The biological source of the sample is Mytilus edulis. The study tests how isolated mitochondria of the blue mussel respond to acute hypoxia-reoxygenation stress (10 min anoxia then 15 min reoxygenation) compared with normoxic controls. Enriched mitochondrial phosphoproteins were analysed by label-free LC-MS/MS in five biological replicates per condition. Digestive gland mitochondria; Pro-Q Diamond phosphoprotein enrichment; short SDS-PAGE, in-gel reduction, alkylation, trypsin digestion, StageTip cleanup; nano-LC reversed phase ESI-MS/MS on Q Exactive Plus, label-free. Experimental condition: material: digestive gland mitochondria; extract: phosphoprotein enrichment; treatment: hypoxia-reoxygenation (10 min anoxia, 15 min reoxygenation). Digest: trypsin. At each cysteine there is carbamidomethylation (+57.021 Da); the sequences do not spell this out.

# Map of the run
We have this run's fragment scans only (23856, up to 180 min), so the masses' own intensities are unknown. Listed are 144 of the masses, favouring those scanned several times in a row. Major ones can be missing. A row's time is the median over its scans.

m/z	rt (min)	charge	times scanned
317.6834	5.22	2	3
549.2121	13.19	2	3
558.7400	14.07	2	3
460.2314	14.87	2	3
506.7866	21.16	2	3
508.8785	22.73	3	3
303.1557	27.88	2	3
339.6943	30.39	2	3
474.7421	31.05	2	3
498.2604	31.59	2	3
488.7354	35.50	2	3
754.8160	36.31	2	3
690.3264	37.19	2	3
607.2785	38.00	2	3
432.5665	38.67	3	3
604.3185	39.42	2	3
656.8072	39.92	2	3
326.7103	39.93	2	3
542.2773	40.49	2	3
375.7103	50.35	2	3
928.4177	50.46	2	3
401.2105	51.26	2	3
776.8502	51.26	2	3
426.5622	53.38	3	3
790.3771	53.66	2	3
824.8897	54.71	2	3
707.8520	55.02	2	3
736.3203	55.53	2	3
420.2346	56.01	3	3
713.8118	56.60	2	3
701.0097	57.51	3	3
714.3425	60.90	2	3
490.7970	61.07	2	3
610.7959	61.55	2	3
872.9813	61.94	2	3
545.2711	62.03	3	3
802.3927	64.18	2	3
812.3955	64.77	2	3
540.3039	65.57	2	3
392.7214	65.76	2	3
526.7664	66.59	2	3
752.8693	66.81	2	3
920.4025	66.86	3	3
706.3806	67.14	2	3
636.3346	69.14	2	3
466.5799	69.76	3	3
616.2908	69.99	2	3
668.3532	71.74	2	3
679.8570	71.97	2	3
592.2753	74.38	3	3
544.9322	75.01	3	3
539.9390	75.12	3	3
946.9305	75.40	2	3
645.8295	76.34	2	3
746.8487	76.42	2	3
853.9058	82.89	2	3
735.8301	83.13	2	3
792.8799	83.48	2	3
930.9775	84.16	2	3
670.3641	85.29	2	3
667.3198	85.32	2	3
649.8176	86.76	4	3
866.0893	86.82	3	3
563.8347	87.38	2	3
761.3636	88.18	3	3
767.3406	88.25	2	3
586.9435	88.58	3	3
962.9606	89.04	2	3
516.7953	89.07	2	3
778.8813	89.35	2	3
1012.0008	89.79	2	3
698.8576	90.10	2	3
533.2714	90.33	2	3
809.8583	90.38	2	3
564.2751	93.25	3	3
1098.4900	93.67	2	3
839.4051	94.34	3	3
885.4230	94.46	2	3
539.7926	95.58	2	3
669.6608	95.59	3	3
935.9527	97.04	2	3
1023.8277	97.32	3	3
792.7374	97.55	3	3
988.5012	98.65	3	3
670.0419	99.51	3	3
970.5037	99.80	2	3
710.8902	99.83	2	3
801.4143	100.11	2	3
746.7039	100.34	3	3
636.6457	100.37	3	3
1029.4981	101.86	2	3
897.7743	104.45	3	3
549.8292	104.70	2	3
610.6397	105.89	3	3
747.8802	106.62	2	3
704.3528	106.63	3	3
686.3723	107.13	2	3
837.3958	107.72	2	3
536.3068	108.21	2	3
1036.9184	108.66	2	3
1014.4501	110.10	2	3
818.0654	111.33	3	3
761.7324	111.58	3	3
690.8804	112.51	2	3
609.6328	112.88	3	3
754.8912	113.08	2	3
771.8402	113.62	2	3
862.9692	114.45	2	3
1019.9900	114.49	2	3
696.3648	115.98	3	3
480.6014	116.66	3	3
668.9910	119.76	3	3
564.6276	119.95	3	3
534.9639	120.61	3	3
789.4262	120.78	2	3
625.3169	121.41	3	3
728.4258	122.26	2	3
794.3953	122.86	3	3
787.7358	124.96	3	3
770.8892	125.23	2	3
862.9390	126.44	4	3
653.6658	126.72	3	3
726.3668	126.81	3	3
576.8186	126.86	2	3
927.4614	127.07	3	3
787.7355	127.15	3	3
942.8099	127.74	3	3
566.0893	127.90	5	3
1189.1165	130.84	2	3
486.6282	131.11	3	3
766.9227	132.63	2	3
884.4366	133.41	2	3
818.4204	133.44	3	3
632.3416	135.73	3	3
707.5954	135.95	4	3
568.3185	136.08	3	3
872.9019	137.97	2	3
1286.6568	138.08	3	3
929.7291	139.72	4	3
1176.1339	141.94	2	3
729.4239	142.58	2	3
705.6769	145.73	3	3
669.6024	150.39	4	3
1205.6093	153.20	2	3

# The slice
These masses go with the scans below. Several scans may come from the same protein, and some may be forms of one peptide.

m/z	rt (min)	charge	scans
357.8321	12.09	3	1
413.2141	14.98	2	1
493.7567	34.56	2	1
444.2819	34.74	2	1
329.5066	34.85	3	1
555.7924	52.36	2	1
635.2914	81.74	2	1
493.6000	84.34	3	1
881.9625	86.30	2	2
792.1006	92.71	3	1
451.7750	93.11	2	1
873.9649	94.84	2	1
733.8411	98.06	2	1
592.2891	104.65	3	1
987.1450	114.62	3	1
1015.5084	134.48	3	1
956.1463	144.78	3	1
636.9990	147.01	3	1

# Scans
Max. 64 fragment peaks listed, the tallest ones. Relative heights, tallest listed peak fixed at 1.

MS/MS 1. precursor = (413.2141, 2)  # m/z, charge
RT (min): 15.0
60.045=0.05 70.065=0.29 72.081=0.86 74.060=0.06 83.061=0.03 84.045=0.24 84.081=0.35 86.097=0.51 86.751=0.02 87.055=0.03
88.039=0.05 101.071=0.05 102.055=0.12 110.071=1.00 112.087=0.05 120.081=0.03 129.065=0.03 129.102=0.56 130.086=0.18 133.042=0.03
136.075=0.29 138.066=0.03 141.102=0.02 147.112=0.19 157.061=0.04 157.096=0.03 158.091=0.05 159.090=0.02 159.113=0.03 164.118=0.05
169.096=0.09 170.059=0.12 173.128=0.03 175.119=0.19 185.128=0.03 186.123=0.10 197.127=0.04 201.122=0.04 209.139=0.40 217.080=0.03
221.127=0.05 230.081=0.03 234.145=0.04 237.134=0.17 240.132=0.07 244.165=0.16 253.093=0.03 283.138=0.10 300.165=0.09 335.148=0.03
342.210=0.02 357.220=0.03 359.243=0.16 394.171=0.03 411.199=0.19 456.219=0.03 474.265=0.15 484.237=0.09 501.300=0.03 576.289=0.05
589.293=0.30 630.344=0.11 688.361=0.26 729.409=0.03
Marked peaks: 72.081 V immonium, 86.097 L/I immonium, 88.039 D immonium, 110.071 H immonium, 112.087 R-NH3 immonium, 158.091 y1-NH3, 175.119 y1, 185.128 int(AI), 209.139 a2, 237.134 b2, 342.210 y3-NH3, 359.243 y3, 474.265 y4, 589.293 y5, 688.361 y6
Peptide candidates:
1. HVDDAIR: 98%

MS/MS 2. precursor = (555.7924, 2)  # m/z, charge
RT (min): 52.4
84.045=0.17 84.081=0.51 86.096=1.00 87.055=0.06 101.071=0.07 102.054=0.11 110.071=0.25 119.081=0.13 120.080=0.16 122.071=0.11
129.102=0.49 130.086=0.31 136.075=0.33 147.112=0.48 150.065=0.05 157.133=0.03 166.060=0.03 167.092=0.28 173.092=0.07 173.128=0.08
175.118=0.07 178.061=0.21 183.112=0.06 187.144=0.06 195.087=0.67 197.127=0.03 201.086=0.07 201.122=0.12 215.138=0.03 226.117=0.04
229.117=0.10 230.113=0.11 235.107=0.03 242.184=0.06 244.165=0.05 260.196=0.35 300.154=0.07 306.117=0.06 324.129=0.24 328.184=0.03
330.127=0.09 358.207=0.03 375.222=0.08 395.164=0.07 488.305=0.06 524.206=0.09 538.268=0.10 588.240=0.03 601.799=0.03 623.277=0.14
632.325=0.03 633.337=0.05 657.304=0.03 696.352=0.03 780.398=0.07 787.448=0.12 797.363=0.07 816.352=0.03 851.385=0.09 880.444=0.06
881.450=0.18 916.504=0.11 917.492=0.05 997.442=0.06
Marked peaks: 84.045 E-H2O immonium, 84.081 K-NH3 immonium, 86.096 L/I immonium, 102.054 E immonium, 110.071 H immonium, 129.102 y1-H2O, 130.086 y1-NH3, 147.112 y1, 167.092 a2, 173.092 int(EA-CO), 195.087 b2, 201.086 int(EA), 201.122 int(EV-CO), 229.117 int(EV), 242.184 y2-H2O, 260.196 y2, 300.154 int(AEV), 306.117 b3-H2O, 324.129 b3, 328.184 int(VLD), 330.127 int(EAE), 375.222 y3, 395.164 b4, 488.305 y4, 524.206 b5, 623.277 b6, 787.448 y7, 851.385 b8, 916.504 y8
Peptide candidates:
1. GHEAEVLDLK: 99%

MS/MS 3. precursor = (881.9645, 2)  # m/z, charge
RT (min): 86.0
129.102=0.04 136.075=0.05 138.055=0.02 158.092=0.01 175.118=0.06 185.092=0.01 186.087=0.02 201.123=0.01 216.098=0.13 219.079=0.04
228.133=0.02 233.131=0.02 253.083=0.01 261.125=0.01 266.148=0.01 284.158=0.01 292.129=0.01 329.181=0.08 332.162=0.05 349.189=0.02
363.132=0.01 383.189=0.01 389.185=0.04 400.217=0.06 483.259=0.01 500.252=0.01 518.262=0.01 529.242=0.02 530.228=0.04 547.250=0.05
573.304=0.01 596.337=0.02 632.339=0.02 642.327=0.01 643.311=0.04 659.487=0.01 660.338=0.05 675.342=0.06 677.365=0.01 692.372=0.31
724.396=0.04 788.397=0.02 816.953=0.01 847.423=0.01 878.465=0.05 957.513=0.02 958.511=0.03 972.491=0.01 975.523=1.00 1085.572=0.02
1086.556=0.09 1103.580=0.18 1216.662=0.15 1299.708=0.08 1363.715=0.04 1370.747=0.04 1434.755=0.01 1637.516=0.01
Marked peaks: 136.075 Y immonium, 158.092 y1-NH3, 175.118 y1, 185.092 int(PS), 201.123 int(TV), 216.098 b2, 219.079 int(AM[Oxidation]), 228.133 int(NL), 233.131 int(M[Oxidation]L-CO), 261.125 int(M[Oxidation]L), 266.148 int(PSV-H2O), 284.158 int(PSV), 329.181 b3, 332.162 int(LAM[Oxidation]), 383.189 b4-NH3, 389.185 int(M[Oxidation]LQ), 400.217 b4, 518.262 int(PGYTV), 529.242 b5-H2O, 530.228 b5-NH3, 547.250 b5, 596.337 b6-CH4SO, 632.339 a6, 642.327 b6-H2O, 643.311 b6-NH3, 660.338 b6, 675.342 y6-NH3, 692.372 y6, 724.396 b7-CH4SO, 788.397 b7, 878.465 y8, 957.513 y9-H2O, 972.491 b9, 975.523 y9, 1085.572 y10-H2O, 1086.556 y10-NH3, 1103.580 y10, 1216.662 y11, 1299.708 y12-CH4SO, 1363.715 y12, 1370.747 y13-CH4SO, 1434.755 y13
Peptide candidates:
1. TNLAM[Oxidation]LQPSVPGYTVR: 99%

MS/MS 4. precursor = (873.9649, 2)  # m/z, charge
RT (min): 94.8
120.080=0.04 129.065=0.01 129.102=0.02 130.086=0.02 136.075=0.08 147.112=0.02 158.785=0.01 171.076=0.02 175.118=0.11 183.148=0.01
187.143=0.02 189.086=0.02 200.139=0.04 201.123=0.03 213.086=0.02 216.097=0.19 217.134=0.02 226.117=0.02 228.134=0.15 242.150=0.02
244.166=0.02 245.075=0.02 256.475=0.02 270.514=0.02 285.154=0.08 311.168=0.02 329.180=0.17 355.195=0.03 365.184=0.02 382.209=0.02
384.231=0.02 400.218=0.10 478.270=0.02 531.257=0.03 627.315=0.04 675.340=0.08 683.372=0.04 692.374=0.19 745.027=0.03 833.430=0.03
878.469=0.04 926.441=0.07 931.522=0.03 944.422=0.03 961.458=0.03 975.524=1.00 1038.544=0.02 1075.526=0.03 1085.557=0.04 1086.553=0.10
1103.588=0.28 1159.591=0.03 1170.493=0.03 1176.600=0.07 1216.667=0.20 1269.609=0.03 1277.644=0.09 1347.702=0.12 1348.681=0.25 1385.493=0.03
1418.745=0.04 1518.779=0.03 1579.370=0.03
Compared with scan 3, this peptide measures about 16.00 Da lighter. Shared peaks include scan 3's b3, b4, y1, y6, y8, y9, y10 and y11. Shifted by that mass: scan 3's b5 to 531.257, y12 to 1347.702, y13 to 1418.745.
Marked peaks: 136.075 Y immonium, 175.118 y1, 200.139 int(NL-CO), 201.123 int(TV), 216.097 b2, 226.117 int(QP), 228.134 int(NL), 242.150 int(LQ), 311.168 b3-H2O, 329.180 b3, 382.209 b4-H2O, 400.218 b4, 531.257 b5, 627.315 b6-NH3, 675.340 y6-NH3, 692.374 y6, 878.469 y8, 975.524 y9, 1085.557 y10-H2O, 1086.553 y10-NH3, 1103.588 y10, 1216.667 y11, 1347.702 y12, 1418.745 y13
Peptide candidates:
1. TNLAMLQPSVPGYTVR: 99%

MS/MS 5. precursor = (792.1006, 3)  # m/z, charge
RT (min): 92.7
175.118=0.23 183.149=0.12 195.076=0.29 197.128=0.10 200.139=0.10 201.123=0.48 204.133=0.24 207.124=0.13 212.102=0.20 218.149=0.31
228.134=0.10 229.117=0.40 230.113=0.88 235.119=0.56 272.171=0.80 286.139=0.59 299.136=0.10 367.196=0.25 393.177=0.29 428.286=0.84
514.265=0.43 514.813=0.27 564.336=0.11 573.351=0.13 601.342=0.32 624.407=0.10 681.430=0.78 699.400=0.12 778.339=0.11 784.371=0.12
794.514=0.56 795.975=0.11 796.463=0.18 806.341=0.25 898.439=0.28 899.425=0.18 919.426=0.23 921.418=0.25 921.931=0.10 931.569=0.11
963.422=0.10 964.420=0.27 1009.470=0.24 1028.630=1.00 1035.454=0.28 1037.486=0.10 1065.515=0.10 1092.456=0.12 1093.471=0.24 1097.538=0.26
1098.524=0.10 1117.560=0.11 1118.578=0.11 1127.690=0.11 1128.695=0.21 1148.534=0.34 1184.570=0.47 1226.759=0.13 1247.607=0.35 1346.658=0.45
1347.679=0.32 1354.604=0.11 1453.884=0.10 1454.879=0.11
Marked peaks: 197.128 int(VP), 200.139 y2-H2O, 201.123 y2-NH3, 207.124 int(PH-CO), 212.102 b2-H2O, 218.149 y2, 228.134 int(NI), 229.117 int(EV), 230.113 b2, 235.119 int(PH), 393.177 b3, 428.286 y4, 514.813 y10²⁺, 601.342 int(PHIGPV), 624.407 y6, 681.430 y7, 794.514 y8, 795.975 y15²⁺, 931.569 y9, 1028.630 y10, 1035.454 b8, 1127.690 y11, 1148.534 b9, 1226.759 y12, 1247.607 b10, 1453.884 y14, 1454.879 y14 13C
Peptide candidates:
1. TQYYEVHNIVVPHIGPVPIAK: 99%

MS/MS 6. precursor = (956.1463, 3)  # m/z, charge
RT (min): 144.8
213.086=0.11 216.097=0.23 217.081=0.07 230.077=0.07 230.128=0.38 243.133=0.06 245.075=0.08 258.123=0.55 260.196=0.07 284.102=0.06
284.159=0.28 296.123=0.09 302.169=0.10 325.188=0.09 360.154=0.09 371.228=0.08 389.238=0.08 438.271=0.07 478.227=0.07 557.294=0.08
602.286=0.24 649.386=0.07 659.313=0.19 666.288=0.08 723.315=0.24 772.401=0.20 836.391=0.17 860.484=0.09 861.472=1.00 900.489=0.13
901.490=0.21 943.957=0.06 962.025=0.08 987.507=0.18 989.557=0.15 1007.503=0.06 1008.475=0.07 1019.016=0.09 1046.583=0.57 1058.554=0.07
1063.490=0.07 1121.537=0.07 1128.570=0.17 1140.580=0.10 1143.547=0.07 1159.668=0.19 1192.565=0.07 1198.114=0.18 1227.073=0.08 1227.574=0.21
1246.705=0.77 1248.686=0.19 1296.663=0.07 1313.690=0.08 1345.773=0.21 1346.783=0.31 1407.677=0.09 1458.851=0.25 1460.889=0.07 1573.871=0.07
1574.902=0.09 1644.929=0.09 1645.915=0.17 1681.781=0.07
Marked peaks: 213.086 int(PD), 216.097 int(NT), 217.081 int(TD), 230.077 int(DN), 230.128 a2, 243.133 int(EL), 245.075 int(DE), 258.123 b2, 260.196 y2, 360.154 int(PDF), 371.228 y3-H2O, 389.238 y3, 649.386 y5, 861.472 y7, 989.557 y8, 1019.016 y18²⁺, 1046.583 y9, 1159.668 y10, 1246.705 y11, 1296.663 y23-NH3²⁺, 1345.773 y12, 1346.783 y12 13C, 1458.851 y13, 1573.871 y14, 1644.929 y15
Peptide candidates:
1. AWNTDELDNYADLVSLGKPDFIEIK: 99%

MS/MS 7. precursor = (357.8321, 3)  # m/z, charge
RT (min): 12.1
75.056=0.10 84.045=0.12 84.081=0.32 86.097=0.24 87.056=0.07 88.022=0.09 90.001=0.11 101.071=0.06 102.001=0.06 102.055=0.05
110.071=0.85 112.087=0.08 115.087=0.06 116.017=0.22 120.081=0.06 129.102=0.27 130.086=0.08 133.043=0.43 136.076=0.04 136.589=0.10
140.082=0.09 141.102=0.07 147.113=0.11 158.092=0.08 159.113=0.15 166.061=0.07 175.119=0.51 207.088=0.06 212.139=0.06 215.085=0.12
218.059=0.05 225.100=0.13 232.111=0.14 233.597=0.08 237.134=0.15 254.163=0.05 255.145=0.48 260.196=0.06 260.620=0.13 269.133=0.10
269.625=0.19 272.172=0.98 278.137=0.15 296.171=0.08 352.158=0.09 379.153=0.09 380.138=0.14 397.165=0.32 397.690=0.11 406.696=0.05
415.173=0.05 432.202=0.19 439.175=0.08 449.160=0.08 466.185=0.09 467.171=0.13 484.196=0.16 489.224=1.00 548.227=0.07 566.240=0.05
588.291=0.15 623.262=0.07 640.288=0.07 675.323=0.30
Marked peaks: 110.071 H immonium, 112.087 R-NH3 immonium, 133.043 a1, 136.589 y2²⁺, 158.092 y1-NH3, 175.119 y1, 207.088 int(HS-H2O), 218.059 int(GC), 225.100 int(HS), 232.111 a2, 233.597 b4-H2O²⁺, 237.134 int(VH), 254.163 y2-H2O, 255.145 y2-NH3, 272.172 y2, 352.158 precursor-NH3³⁺, 379.153 b3-H2O, 397.165 b3, 397.690 y7-H2O²⁺, 406.696 y7²⁺, 415.173 y3-NH3, 432.202 y3, 466.185 b4-H2O, 484.196 b4, 489.224 y4, 588.291 y5, 640.288 b6, 675.323 y6
Peptide candidates:
1. CVHSVGCPR: 99%

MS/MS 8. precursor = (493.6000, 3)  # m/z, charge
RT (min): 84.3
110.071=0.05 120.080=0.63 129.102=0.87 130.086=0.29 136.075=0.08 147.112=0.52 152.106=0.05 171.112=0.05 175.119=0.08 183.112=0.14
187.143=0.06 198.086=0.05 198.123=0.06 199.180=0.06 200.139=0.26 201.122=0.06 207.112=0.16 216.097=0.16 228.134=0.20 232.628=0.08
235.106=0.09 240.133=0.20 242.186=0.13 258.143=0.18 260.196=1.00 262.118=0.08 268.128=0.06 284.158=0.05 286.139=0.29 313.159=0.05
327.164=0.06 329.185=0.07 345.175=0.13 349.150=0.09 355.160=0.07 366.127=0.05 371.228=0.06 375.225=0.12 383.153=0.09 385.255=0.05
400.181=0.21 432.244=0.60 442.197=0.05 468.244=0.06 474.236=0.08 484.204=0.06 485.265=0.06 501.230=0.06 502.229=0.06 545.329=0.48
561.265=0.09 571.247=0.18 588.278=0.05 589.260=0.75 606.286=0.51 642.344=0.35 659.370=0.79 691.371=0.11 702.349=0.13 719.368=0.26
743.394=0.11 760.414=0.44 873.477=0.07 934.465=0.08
Marked peaks: 120.080 F immonium, 129.102 y1-H2O, 130.086 y1-NH3, 147.112 y1, 171.112 int(LG), 198.086 int(TN-H2O), 200.139 int(NL-CO), 207.112 int(SF-CO), 216.097 int(TN), 228.134 int(NL), 235.106 int(SF), 240.133 b2-H2O, 242.186 y2-H2O, 258.143 b2, 260.196 y2, 262.118 int(FN), 286.139 int(LGD), 327.164 b3-H2O, 345.175 b3, 349.150 int(SFN), 375.225 y3, 400.181 int(NLGD), 432.244 y4, 474.236 b4-H2O, 485.265 y9-H2O²⁺, 545.329 y5, 588.278 b5-H2O, 589.260 b5-NH3, 606.286 b5, 642.344 y6-NH3, 659.370 y6, 691.371 a6, 702.349 b6-NH3, 719.368 b6, 743.394 y7-NH3, 760.414 y7, 934.465 b8
Peptide candidates:
1. KESFNLTNLGDLK: 99%

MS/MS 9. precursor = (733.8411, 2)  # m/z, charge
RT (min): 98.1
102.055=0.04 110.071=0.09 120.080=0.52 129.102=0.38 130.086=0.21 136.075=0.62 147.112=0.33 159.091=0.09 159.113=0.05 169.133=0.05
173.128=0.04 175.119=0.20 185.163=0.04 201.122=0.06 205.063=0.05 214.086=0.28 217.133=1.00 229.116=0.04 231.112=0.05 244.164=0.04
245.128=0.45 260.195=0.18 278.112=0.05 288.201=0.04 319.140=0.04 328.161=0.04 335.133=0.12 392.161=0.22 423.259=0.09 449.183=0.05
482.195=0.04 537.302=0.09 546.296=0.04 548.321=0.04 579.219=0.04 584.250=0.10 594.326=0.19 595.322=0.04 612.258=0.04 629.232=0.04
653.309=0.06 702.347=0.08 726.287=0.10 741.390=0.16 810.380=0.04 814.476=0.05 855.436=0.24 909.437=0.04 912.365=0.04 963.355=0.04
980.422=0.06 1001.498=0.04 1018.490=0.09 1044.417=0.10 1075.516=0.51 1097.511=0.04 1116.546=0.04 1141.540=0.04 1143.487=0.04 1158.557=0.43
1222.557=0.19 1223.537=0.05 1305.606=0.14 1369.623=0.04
Marked peaks: 120.080 F immonium, 129.102 y1-H2O, 130.086 y1-NH3, 136.075 Y immonium, 147.112 y1, 205.063 int(M[Oxidation]G), 217.133 a2, 245.128 b2, 260.195 y2, 278.112 int(YN), 319.140 int(NFG), 335.133 int(GYN), 392.161 b3, 423.259 y3, 449.183 b4, 537.302 y4, 584.250 a5, 594.326 y5, 612.258 b5, 726.287 b6, 741.390 y6, 855.436 y7, 912.365 b8-H2O, 980.422 b9-CH4SO, 1018.490 y8, 1044.417 b9, 1075.516 y9, 1143.487 b10-CH4SO, 1158.557 y10-CH4SO, 1222.557 y10, 1369.623 y11
Peptide candidates:
1. PFM[Oxidation]GYNFGNYLK: 99%

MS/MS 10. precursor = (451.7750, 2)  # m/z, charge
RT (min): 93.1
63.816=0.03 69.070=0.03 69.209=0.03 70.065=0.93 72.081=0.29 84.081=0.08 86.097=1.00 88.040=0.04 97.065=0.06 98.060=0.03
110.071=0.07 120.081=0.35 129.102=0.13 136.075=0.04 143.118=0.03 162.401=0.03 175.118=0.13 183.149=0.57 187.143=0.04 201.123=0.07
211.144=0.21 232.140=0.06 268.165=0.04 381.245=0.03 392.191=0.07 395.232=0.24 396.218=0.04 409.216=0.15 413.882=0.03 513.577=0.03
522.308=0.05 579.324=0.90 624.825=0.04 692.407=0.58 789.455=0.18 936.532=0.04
Marked peaks: 70.065 P immonium, 86.097 L/I immonium, 120.081 F immonium, 175.118 y1, 183.149 a2, 211.144 b2, 268.165 int(PLG), 381.245 b4, 392.191 y3-NH3, 395.232 y7²⁺, 409.216 y3, 522.308 y4, 579.324 y5, 692.407 y6, 789.455 y7
Peptide candidates:
1. IPLGIFSR: 99%

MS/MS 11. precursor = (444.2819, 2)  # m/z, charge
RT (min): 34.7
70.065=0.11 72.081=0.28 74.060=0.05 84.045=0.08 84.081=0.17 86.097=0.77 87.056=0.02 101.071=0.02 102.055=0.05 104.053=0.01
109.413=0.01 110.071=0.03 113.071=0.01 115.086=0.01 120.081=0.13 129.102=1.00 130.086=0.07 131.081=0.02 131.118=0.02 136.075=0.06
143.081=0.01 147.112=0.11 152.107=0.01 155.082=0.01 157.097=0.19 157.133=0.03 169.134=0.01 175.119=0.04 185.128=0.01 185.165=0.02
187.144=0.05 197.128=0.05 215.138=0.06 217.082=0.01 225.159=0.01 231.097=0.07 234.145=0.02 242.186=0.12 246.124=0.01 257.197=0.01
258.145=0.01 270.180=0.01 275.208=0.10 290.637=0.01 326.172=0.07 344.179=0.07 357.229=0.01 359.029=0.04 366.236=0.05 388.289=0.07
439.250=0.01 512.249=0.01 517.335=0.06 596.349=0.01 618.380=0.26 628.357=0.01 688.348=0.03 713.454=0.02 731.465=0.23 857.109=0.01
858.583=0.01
Marked peaks: 72.081 V immonium, 74.060 T immonium, 84.045 E-H2O immonium, 84.081 K-NH3 immonium, 86.097 L/I immonium, 102.055 E immonium, 129.102 a2, 130.086 y1-NH3, 147.112 y1, 157.097 b2, 187.144 int(LT-CO), 197.128 int(LT-H2O), 215.138 int(LT), 231.097 int(TE), 242.186 a3, 257.197 y2-H2O, 270.180 b3, 275.208 y2, 326.172 int(LTE-H2O), 344.179 int(LTE), 357.229 y6-H2O²⁺, 366.236 y6²⁺, 388.289 y3, 517.335 y4, 618.380 y5, 713.454 y6-H2O, 731.465 y6
Peptide candidates:
1. GVLTELKK: 99%

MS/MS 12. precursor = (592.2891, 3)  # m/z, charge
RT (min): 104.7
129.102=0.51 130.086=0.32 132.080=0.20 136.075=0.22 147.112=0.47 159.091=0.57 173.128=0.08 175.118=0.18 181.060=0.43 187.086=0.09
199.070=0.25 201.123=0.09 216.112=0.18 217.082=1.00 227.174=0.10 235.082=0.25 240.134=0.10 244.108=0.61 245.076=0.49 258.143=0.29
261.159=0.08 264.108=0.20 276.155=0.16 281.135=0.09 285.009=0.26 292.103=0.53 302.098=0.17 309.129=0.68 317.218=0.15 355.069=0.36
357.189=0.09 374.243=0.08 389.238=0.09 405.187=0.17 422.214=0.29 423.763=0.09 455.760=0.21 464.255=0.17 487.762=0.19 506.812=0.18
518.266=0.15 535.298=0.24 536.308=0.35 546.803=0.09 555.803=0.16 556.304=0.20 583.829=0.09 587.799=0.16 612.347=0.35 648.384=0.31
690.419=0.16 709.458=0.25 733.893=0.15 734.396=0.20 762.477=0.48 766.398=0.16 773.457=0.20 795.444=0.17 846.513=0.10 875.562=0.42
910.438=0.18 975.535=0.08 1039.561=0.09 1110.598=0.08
Marked peaks: 129.102 y1-H2O, 130.086 y1-NH3, 147.112 y1, 159.091 W immonium, 217.082 a2, 245.076 b2, 302.098 b3, 317.218 y3, 357.189 int(GWL), 455.760 y8-CH4SO²⁺, 464.255 y4, 487.762 y8²⁺, 555.803 y10-CH4SO²⁺, 556.304 y10-CH4SO²⁺ 13C, 587.799 y10²⁺, 690.419 y6, 773.457 y7-CH4SO, 1039.561 y9-CH4SO, 1110.598 y10-CH4SO
Peptide candidates:
1. DEGWLAEHM[Oxidation]LIM[Oxidation]GLK: 99%

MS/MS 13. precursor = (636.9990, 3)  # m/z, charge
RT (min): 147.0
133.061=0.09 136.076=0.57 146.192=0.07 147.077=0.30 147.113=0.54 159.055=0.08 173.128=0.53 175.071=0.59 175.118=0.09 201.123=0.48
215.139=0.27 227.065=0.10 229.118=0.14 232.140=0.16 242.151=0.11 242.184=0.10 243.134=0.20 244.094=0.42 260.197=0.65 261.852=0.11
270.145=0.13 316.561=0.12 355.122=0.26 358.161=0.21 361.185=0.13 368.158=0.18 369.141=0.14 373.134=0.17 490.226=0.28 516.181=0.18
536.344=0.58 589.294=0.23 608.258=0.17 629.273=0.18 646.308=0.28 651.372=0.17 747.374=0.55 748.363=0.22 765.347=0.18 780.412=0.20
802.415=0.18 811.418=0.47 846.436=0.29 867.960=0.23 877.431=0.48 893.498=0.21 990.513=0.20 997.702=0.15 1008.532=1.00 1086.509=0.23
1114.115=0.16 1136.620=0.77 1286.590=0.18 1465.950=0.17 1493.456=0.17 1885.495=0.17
Marked peaks: 136.076 Y immonium, 147.077 a2, 147.113 y1, 173.128 int(SL-CO), 175.071 b2, 201.123 int(SL), 215.139 int(LE-CO), 229.118 int(DL), 242.151 int(QI), 242.184 y2-H2O, 243.134 int(LE), 244.094 int(DQ), 260.197 y2, 270.145 b3-H2O, 358.161 int(LED), 373.134 int(EDQ), 536.344 y4, 651.372 y5, 780.412 y6, 802.415 y13-H2O²⁺, 811.418 y13²⁺, 867.960 y14²⁺, 893.498 y7, 990.513 y8-H2O, 1008.532 y8, 1136.620 y9
Peptide candidates:
1. SSLEDQIKDLEDYIIK: 99%

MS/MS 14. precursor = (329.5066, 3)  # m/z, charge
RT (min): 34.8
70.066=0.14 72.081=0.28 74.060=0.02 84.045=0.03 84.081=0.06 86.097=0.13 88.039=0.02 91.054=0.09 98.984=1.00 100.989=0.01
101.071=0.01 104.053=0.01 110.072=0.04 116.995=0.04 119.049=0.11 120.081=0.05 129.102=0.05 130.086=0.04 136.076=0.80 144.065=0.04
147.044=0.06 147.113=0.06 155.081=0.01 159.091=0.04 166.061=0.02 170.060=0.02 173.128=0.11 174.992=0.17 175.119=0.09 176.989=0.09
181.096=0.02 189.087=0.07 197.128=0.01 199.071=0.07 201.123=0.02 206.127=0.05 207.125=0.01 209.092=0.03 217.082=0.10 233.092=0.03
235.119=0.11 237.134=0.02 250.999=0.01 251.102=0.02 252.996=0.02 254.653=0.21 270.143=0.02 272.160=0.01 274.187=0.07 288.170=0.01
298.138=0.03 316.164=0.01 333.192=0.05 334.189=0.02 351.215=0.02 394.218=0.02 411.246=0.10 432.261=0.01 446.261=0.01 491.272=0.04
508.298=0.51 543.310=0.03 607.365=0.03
Marked peaks: 70.066 P immonium, 72.081 V immonium, 74.060 T immonium, 88.039 D immonium, 110.072 H immonium, 136.076 Y immonium, 173.128 int(TV-CO), 175.119 y1, 189.087 int(DT-CO), 197.128 int(VP), 199.071 int(DT-H2O), 201.123 int(TV), 206.127 y3²⁺, 207.125 int(PH-CO), 217.082 int(DT), 235.119 int(PH), 237.134 int(HV), 251.102 a2, 254.653 y4²⁺, 274.187 y2, 334.189 int(VPH), 394.218 y3-NH3, 411.246 y3, 491.272 y4-NH3, 508.298 y4, 607.365 y5
Peptide candidates:
1. YDTVPHVR: 99%

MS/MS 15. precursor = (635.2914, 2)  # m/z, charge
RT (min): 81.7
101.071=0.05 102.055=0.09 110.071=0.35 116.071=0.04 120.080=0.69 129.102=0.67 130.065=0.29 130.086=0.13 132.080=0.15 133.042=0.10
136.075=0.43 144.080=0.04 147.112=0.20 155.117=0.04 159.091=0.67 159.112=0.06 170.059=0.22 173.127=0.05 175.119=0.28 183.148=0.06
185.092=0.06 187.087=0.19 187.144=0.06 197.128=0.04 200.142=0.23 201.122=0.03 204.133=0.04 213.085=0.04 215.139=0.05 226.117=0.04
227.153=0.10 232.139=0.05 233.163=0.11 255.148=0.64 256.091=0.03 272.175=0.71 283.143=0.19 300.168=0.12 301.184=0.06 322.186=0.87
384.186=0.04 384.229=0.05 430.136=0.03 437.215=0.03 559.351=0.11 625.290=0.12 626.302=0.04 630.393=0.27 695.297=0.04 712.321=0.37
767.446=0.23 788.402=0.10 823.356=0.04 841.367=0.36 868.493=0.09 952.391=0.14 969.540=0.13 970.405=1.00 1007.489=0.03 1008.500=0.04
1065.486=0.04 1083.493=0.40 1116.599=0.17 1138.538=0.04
Marked peaks: 102.055 E immonium, 120.080 F immonium, 159.091 W immonium, 175.119 y1, 272.175 a2, 300.168 b2, 322.186 y2, 437.215 y3, 625.290 y5, 695.297 y6-NH3, 712.321 y6, 823.356 y7-H2O, 841.367 y7, 952.391 y8-H2O, 970.405 y8, 1065.486 y9-H2O, 1083.493 y9
Peptide candidates:
1. WLEESSTDFR: 99%

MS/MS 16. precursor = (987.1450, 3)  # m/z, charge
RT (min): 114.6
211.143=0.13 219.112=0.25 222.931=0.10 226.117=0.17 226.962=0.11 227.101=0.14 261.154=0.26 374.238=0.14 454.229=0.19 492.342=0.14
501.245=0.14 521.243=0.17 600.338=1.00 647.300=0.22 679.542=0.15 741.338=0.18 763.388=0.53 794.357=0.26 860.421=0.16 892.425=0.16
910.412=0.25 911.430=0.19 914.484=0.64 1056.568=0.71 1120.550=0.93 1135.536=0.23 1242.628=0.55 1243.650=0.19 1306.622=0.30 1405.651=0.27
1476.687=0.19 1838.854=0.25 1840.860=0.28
Marked peaks: 211.143 int(PI), 219.112 b2, 226.117 int(PQ), 227.101 int(EP), 261.154 y2, 374.238 y3, 454.229 int(PEIN), 521.243 int(PIM[Oxidation]Y), 600.338 y5, 647.300 b6, 763.388 y6, 892.425 y7-H2O, 911.430 b17-NH3²⁺, 1056.568 y9-CH4SO, 1120.550 y9, 1242.628 y11-CH4SO, 1306.622 y11, 1838.854 b17
Peptide candidates:
1. FAEGLEPQHCALSLVGEPIM[Oxidation]YPEINK as its M+1 isotope: 50%
2. FAEGLEPQ[Deamidated]HCALSLVGEPIM[Oxidation]YPEINK: 35%

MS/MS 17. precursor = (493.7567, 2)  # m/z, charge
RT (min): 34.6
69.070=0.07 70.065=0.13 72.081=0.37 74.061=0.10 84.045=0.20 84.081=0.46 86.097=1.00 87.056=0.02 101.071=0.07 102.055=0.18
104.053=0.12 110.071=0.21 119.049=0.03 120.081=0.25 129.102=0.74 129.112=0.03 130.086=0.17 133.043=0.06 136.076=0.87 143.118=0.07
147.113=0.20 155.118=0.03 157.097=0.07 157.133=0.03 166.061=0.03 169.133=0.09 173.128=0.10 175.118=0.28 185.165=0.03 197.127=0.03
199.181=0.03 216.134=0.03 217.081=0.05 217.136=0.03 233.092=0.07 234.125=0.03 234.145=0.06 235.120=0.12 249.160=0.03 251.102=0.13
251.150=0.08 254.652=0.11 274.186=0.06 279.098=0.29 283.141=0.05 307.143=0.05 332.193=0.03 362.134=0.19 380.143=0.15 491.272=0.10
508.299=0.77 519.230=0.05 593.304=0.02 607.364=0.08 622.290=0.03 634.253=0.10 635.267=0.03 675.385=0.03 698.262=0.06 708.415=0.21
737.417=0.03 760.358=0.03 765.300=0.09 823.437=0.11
Same neutral mass as scan 14, at another charge and at about the same time. Shared peaks include scan 14's y1, y2, y4, y4²⁺ and y5.
Marked peaks: 70.065 P immonium, 72.081 V immonium, 74.061 T immonium, 110.071 H immonium, 129.112 R immonium, 136.076 Y immonium, 169.133 int(VP-CO), 175.118 y1, 197.127 int(VP), 217.081 int(DT), 235.120 int(PH), 251.102 a2, 254.652 y4²⁺, 274.186 y2, 279.098 b2, 362.134 b3-H2O, 380.143 b3, 491.272 y4-NH3, 508.299 y4, 607.364 y5, 708.415 y6, 823.437 y7
Peptide candidates:
1. YDTVPHVR: 99%

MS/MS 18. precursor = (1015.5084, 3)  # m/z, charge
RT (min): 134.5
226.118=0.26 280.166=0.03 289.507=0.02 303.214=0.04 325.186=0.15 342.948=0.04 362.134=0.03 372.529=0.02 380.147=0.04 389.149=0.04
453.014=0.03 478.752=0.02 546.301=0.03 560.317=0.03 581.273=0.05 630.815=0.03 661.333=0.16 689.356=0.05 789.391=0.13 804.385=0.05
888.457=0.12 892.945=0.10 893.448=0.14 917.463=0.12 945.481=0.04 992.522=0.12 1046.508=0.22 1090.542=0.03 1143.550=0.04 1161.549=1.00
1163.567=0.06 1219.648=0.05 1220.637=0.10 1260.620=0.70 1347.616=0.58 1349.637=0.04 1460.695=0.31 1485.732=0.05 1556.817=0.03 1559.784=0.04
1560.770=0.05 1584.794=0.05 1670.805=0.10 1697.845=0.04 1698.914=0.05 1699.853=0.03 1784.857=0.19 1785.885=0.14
Marked peaks: 226.118 int(PQ), 303.214 y2, 325.186 int(VPQ), 546.301 b4, 560.317 y4, 581.273 b10²⁺, 630.815 b11²⁺, 661.333 b5, 689.356 y5, 789.391 b6, 804.385 y6, 888.457 b7, 892.945 y14²⁺, 893.448 y14²⁺ 13C, 917.463 y7, 945.481 b8, 1046.508 b9, 1143.550 b10-H2O, 1161.549 b10, 1260.620 b11, 1347.616 y10, 1460.695 y11, 1485.732 b13, 1559.784 y12, 1584.794 b14, 1670.805 y13-NH3, 1784.857 y14
Peptide candidates:
1. RFLEDQVGTDVPQVIWDELDEQEKR: 99%

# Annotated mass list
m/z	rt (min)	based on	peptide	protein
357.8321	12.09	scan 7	CVHSVGCPR	a variant or close relative of phosphoenolpyruvate carboxykinase (GTP) (A0A8S3UYT5)
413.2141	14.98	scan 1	HVDDAIR	Leucine-rich repeat protein soc-2 homolog (A0A8S3U0Z1)
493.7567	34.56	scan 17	YDTVPHVR	phosphoenolpyruvate carboxykinase (GTP) (A0A8S3UYT5)
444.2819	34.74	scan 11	GVLTELKK	phosphoenolpyruvate carboxykinase (GTP) (A0A8S3UYT5)
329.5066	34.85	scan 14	YDTVPHVR	phosphoenolpyruvate carboxykinase (GTP) (A0A8S3UYT5)
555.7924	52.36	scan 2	GHEAEVLDLK	S-adenosyl-L-methionine-dependent tRNA 4-demethylwyosine synthase TYW1 (A0A8S3QYB8)
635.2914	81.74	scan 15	WLEESSTDFR	S-adenosyl-L-methionine-dependent tRNA 4-demethylwyosine synthase TYW1 (A0A8S3QYB8)
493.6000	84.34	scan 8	KESFNLTNLGDLK	phosphoenolpyruvate carboxykinase (GTP) (A0A8S3UYT5)
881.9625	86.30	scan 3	TNLAM[Oxidation]LQPSVPGYTVR	phosphoenolpyruvate carboxykinase (GTP) (A0A8S3UYT5)
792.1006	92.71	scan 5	TQYYEVHNIVVPHIGPVPIAK	phosphoenolpyruvate carboxykinase (GTP) (A0A8S3UYT5)
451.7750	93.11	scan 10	IPLGIFSR	Leucine-rich repeat protein soc-2 homolog (A0A8S3U0Z1)
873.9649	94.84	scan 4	TNLAMLQPSVPGYTVR	phosphoenolpyruvate carboxykinase (GTP) (A0A8S3UYT5)
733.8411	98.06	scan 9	PFM[Oxidation]GYNFGNYLK	phosphoenolpyruvate carboxykinase (GTP) (A0A8S3UYT5)
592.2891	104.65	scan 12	DEGWLAEHM[Oxidation]LIM[Oxidation]GLK	phosphoenolpyruvate carboxykinase (GTP) (A0A8S3UYT5)
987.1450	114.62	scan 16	FAEGLEPQHCALSLVGEPIM[Oxidation]YPEINK as its M+1 isotope (uncertain)	S-adenosyl-L-methionine-dependent tRNA 4-demethylwyosine synthase TYW1 (A0A8S3QYB8)
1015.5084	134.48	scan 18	RFLEDQVGTDVPQVIWDELDEQEKR	phosphoenolpyruvate carboxykinase (GTP) (A0A8S3UYT5)
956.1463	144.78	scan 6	AWNTDELDNYADLVSLGKPDFIEIK	S-adenosyl-L-methionine-dependent tRNA 4-demethylwyosine synthase TYW1 (A0A8S3QYB8)
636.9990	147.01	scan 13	SSLEDQIKDLEDYIIK	FERM domain-containing protein 5,FERM domain-containing protein 3 (A0A8S3VIJ2)

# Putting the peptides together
- Scans 1 and 10: 2 peptides of Leucine-rich repeat protein soc-2 homolog (MEDL_48890, A0A8S3U0Z1). These scans cover residues 246-252 and 410-417 of its 622 residues.
- Scans 2, 6, 15 and 16: 4 peptides of S-adenosyl-L-methionine-dependent tRNA 4-demethylwyosine synthase TYW1 (MEDL_14541, A0A8S3QYB8). These scans cover residues 100-109, 149-158, 464-489 and 572-596 of its 722 residues.
- Scans 3, 4, 5, 7, 8, 9, 11, 12, 14, 17 and 18: 9 peptides of phosphoenolpyruvate carboxykinase (GTP) (MEDL_62370, A0A8S3UYT5) or of its close relatives.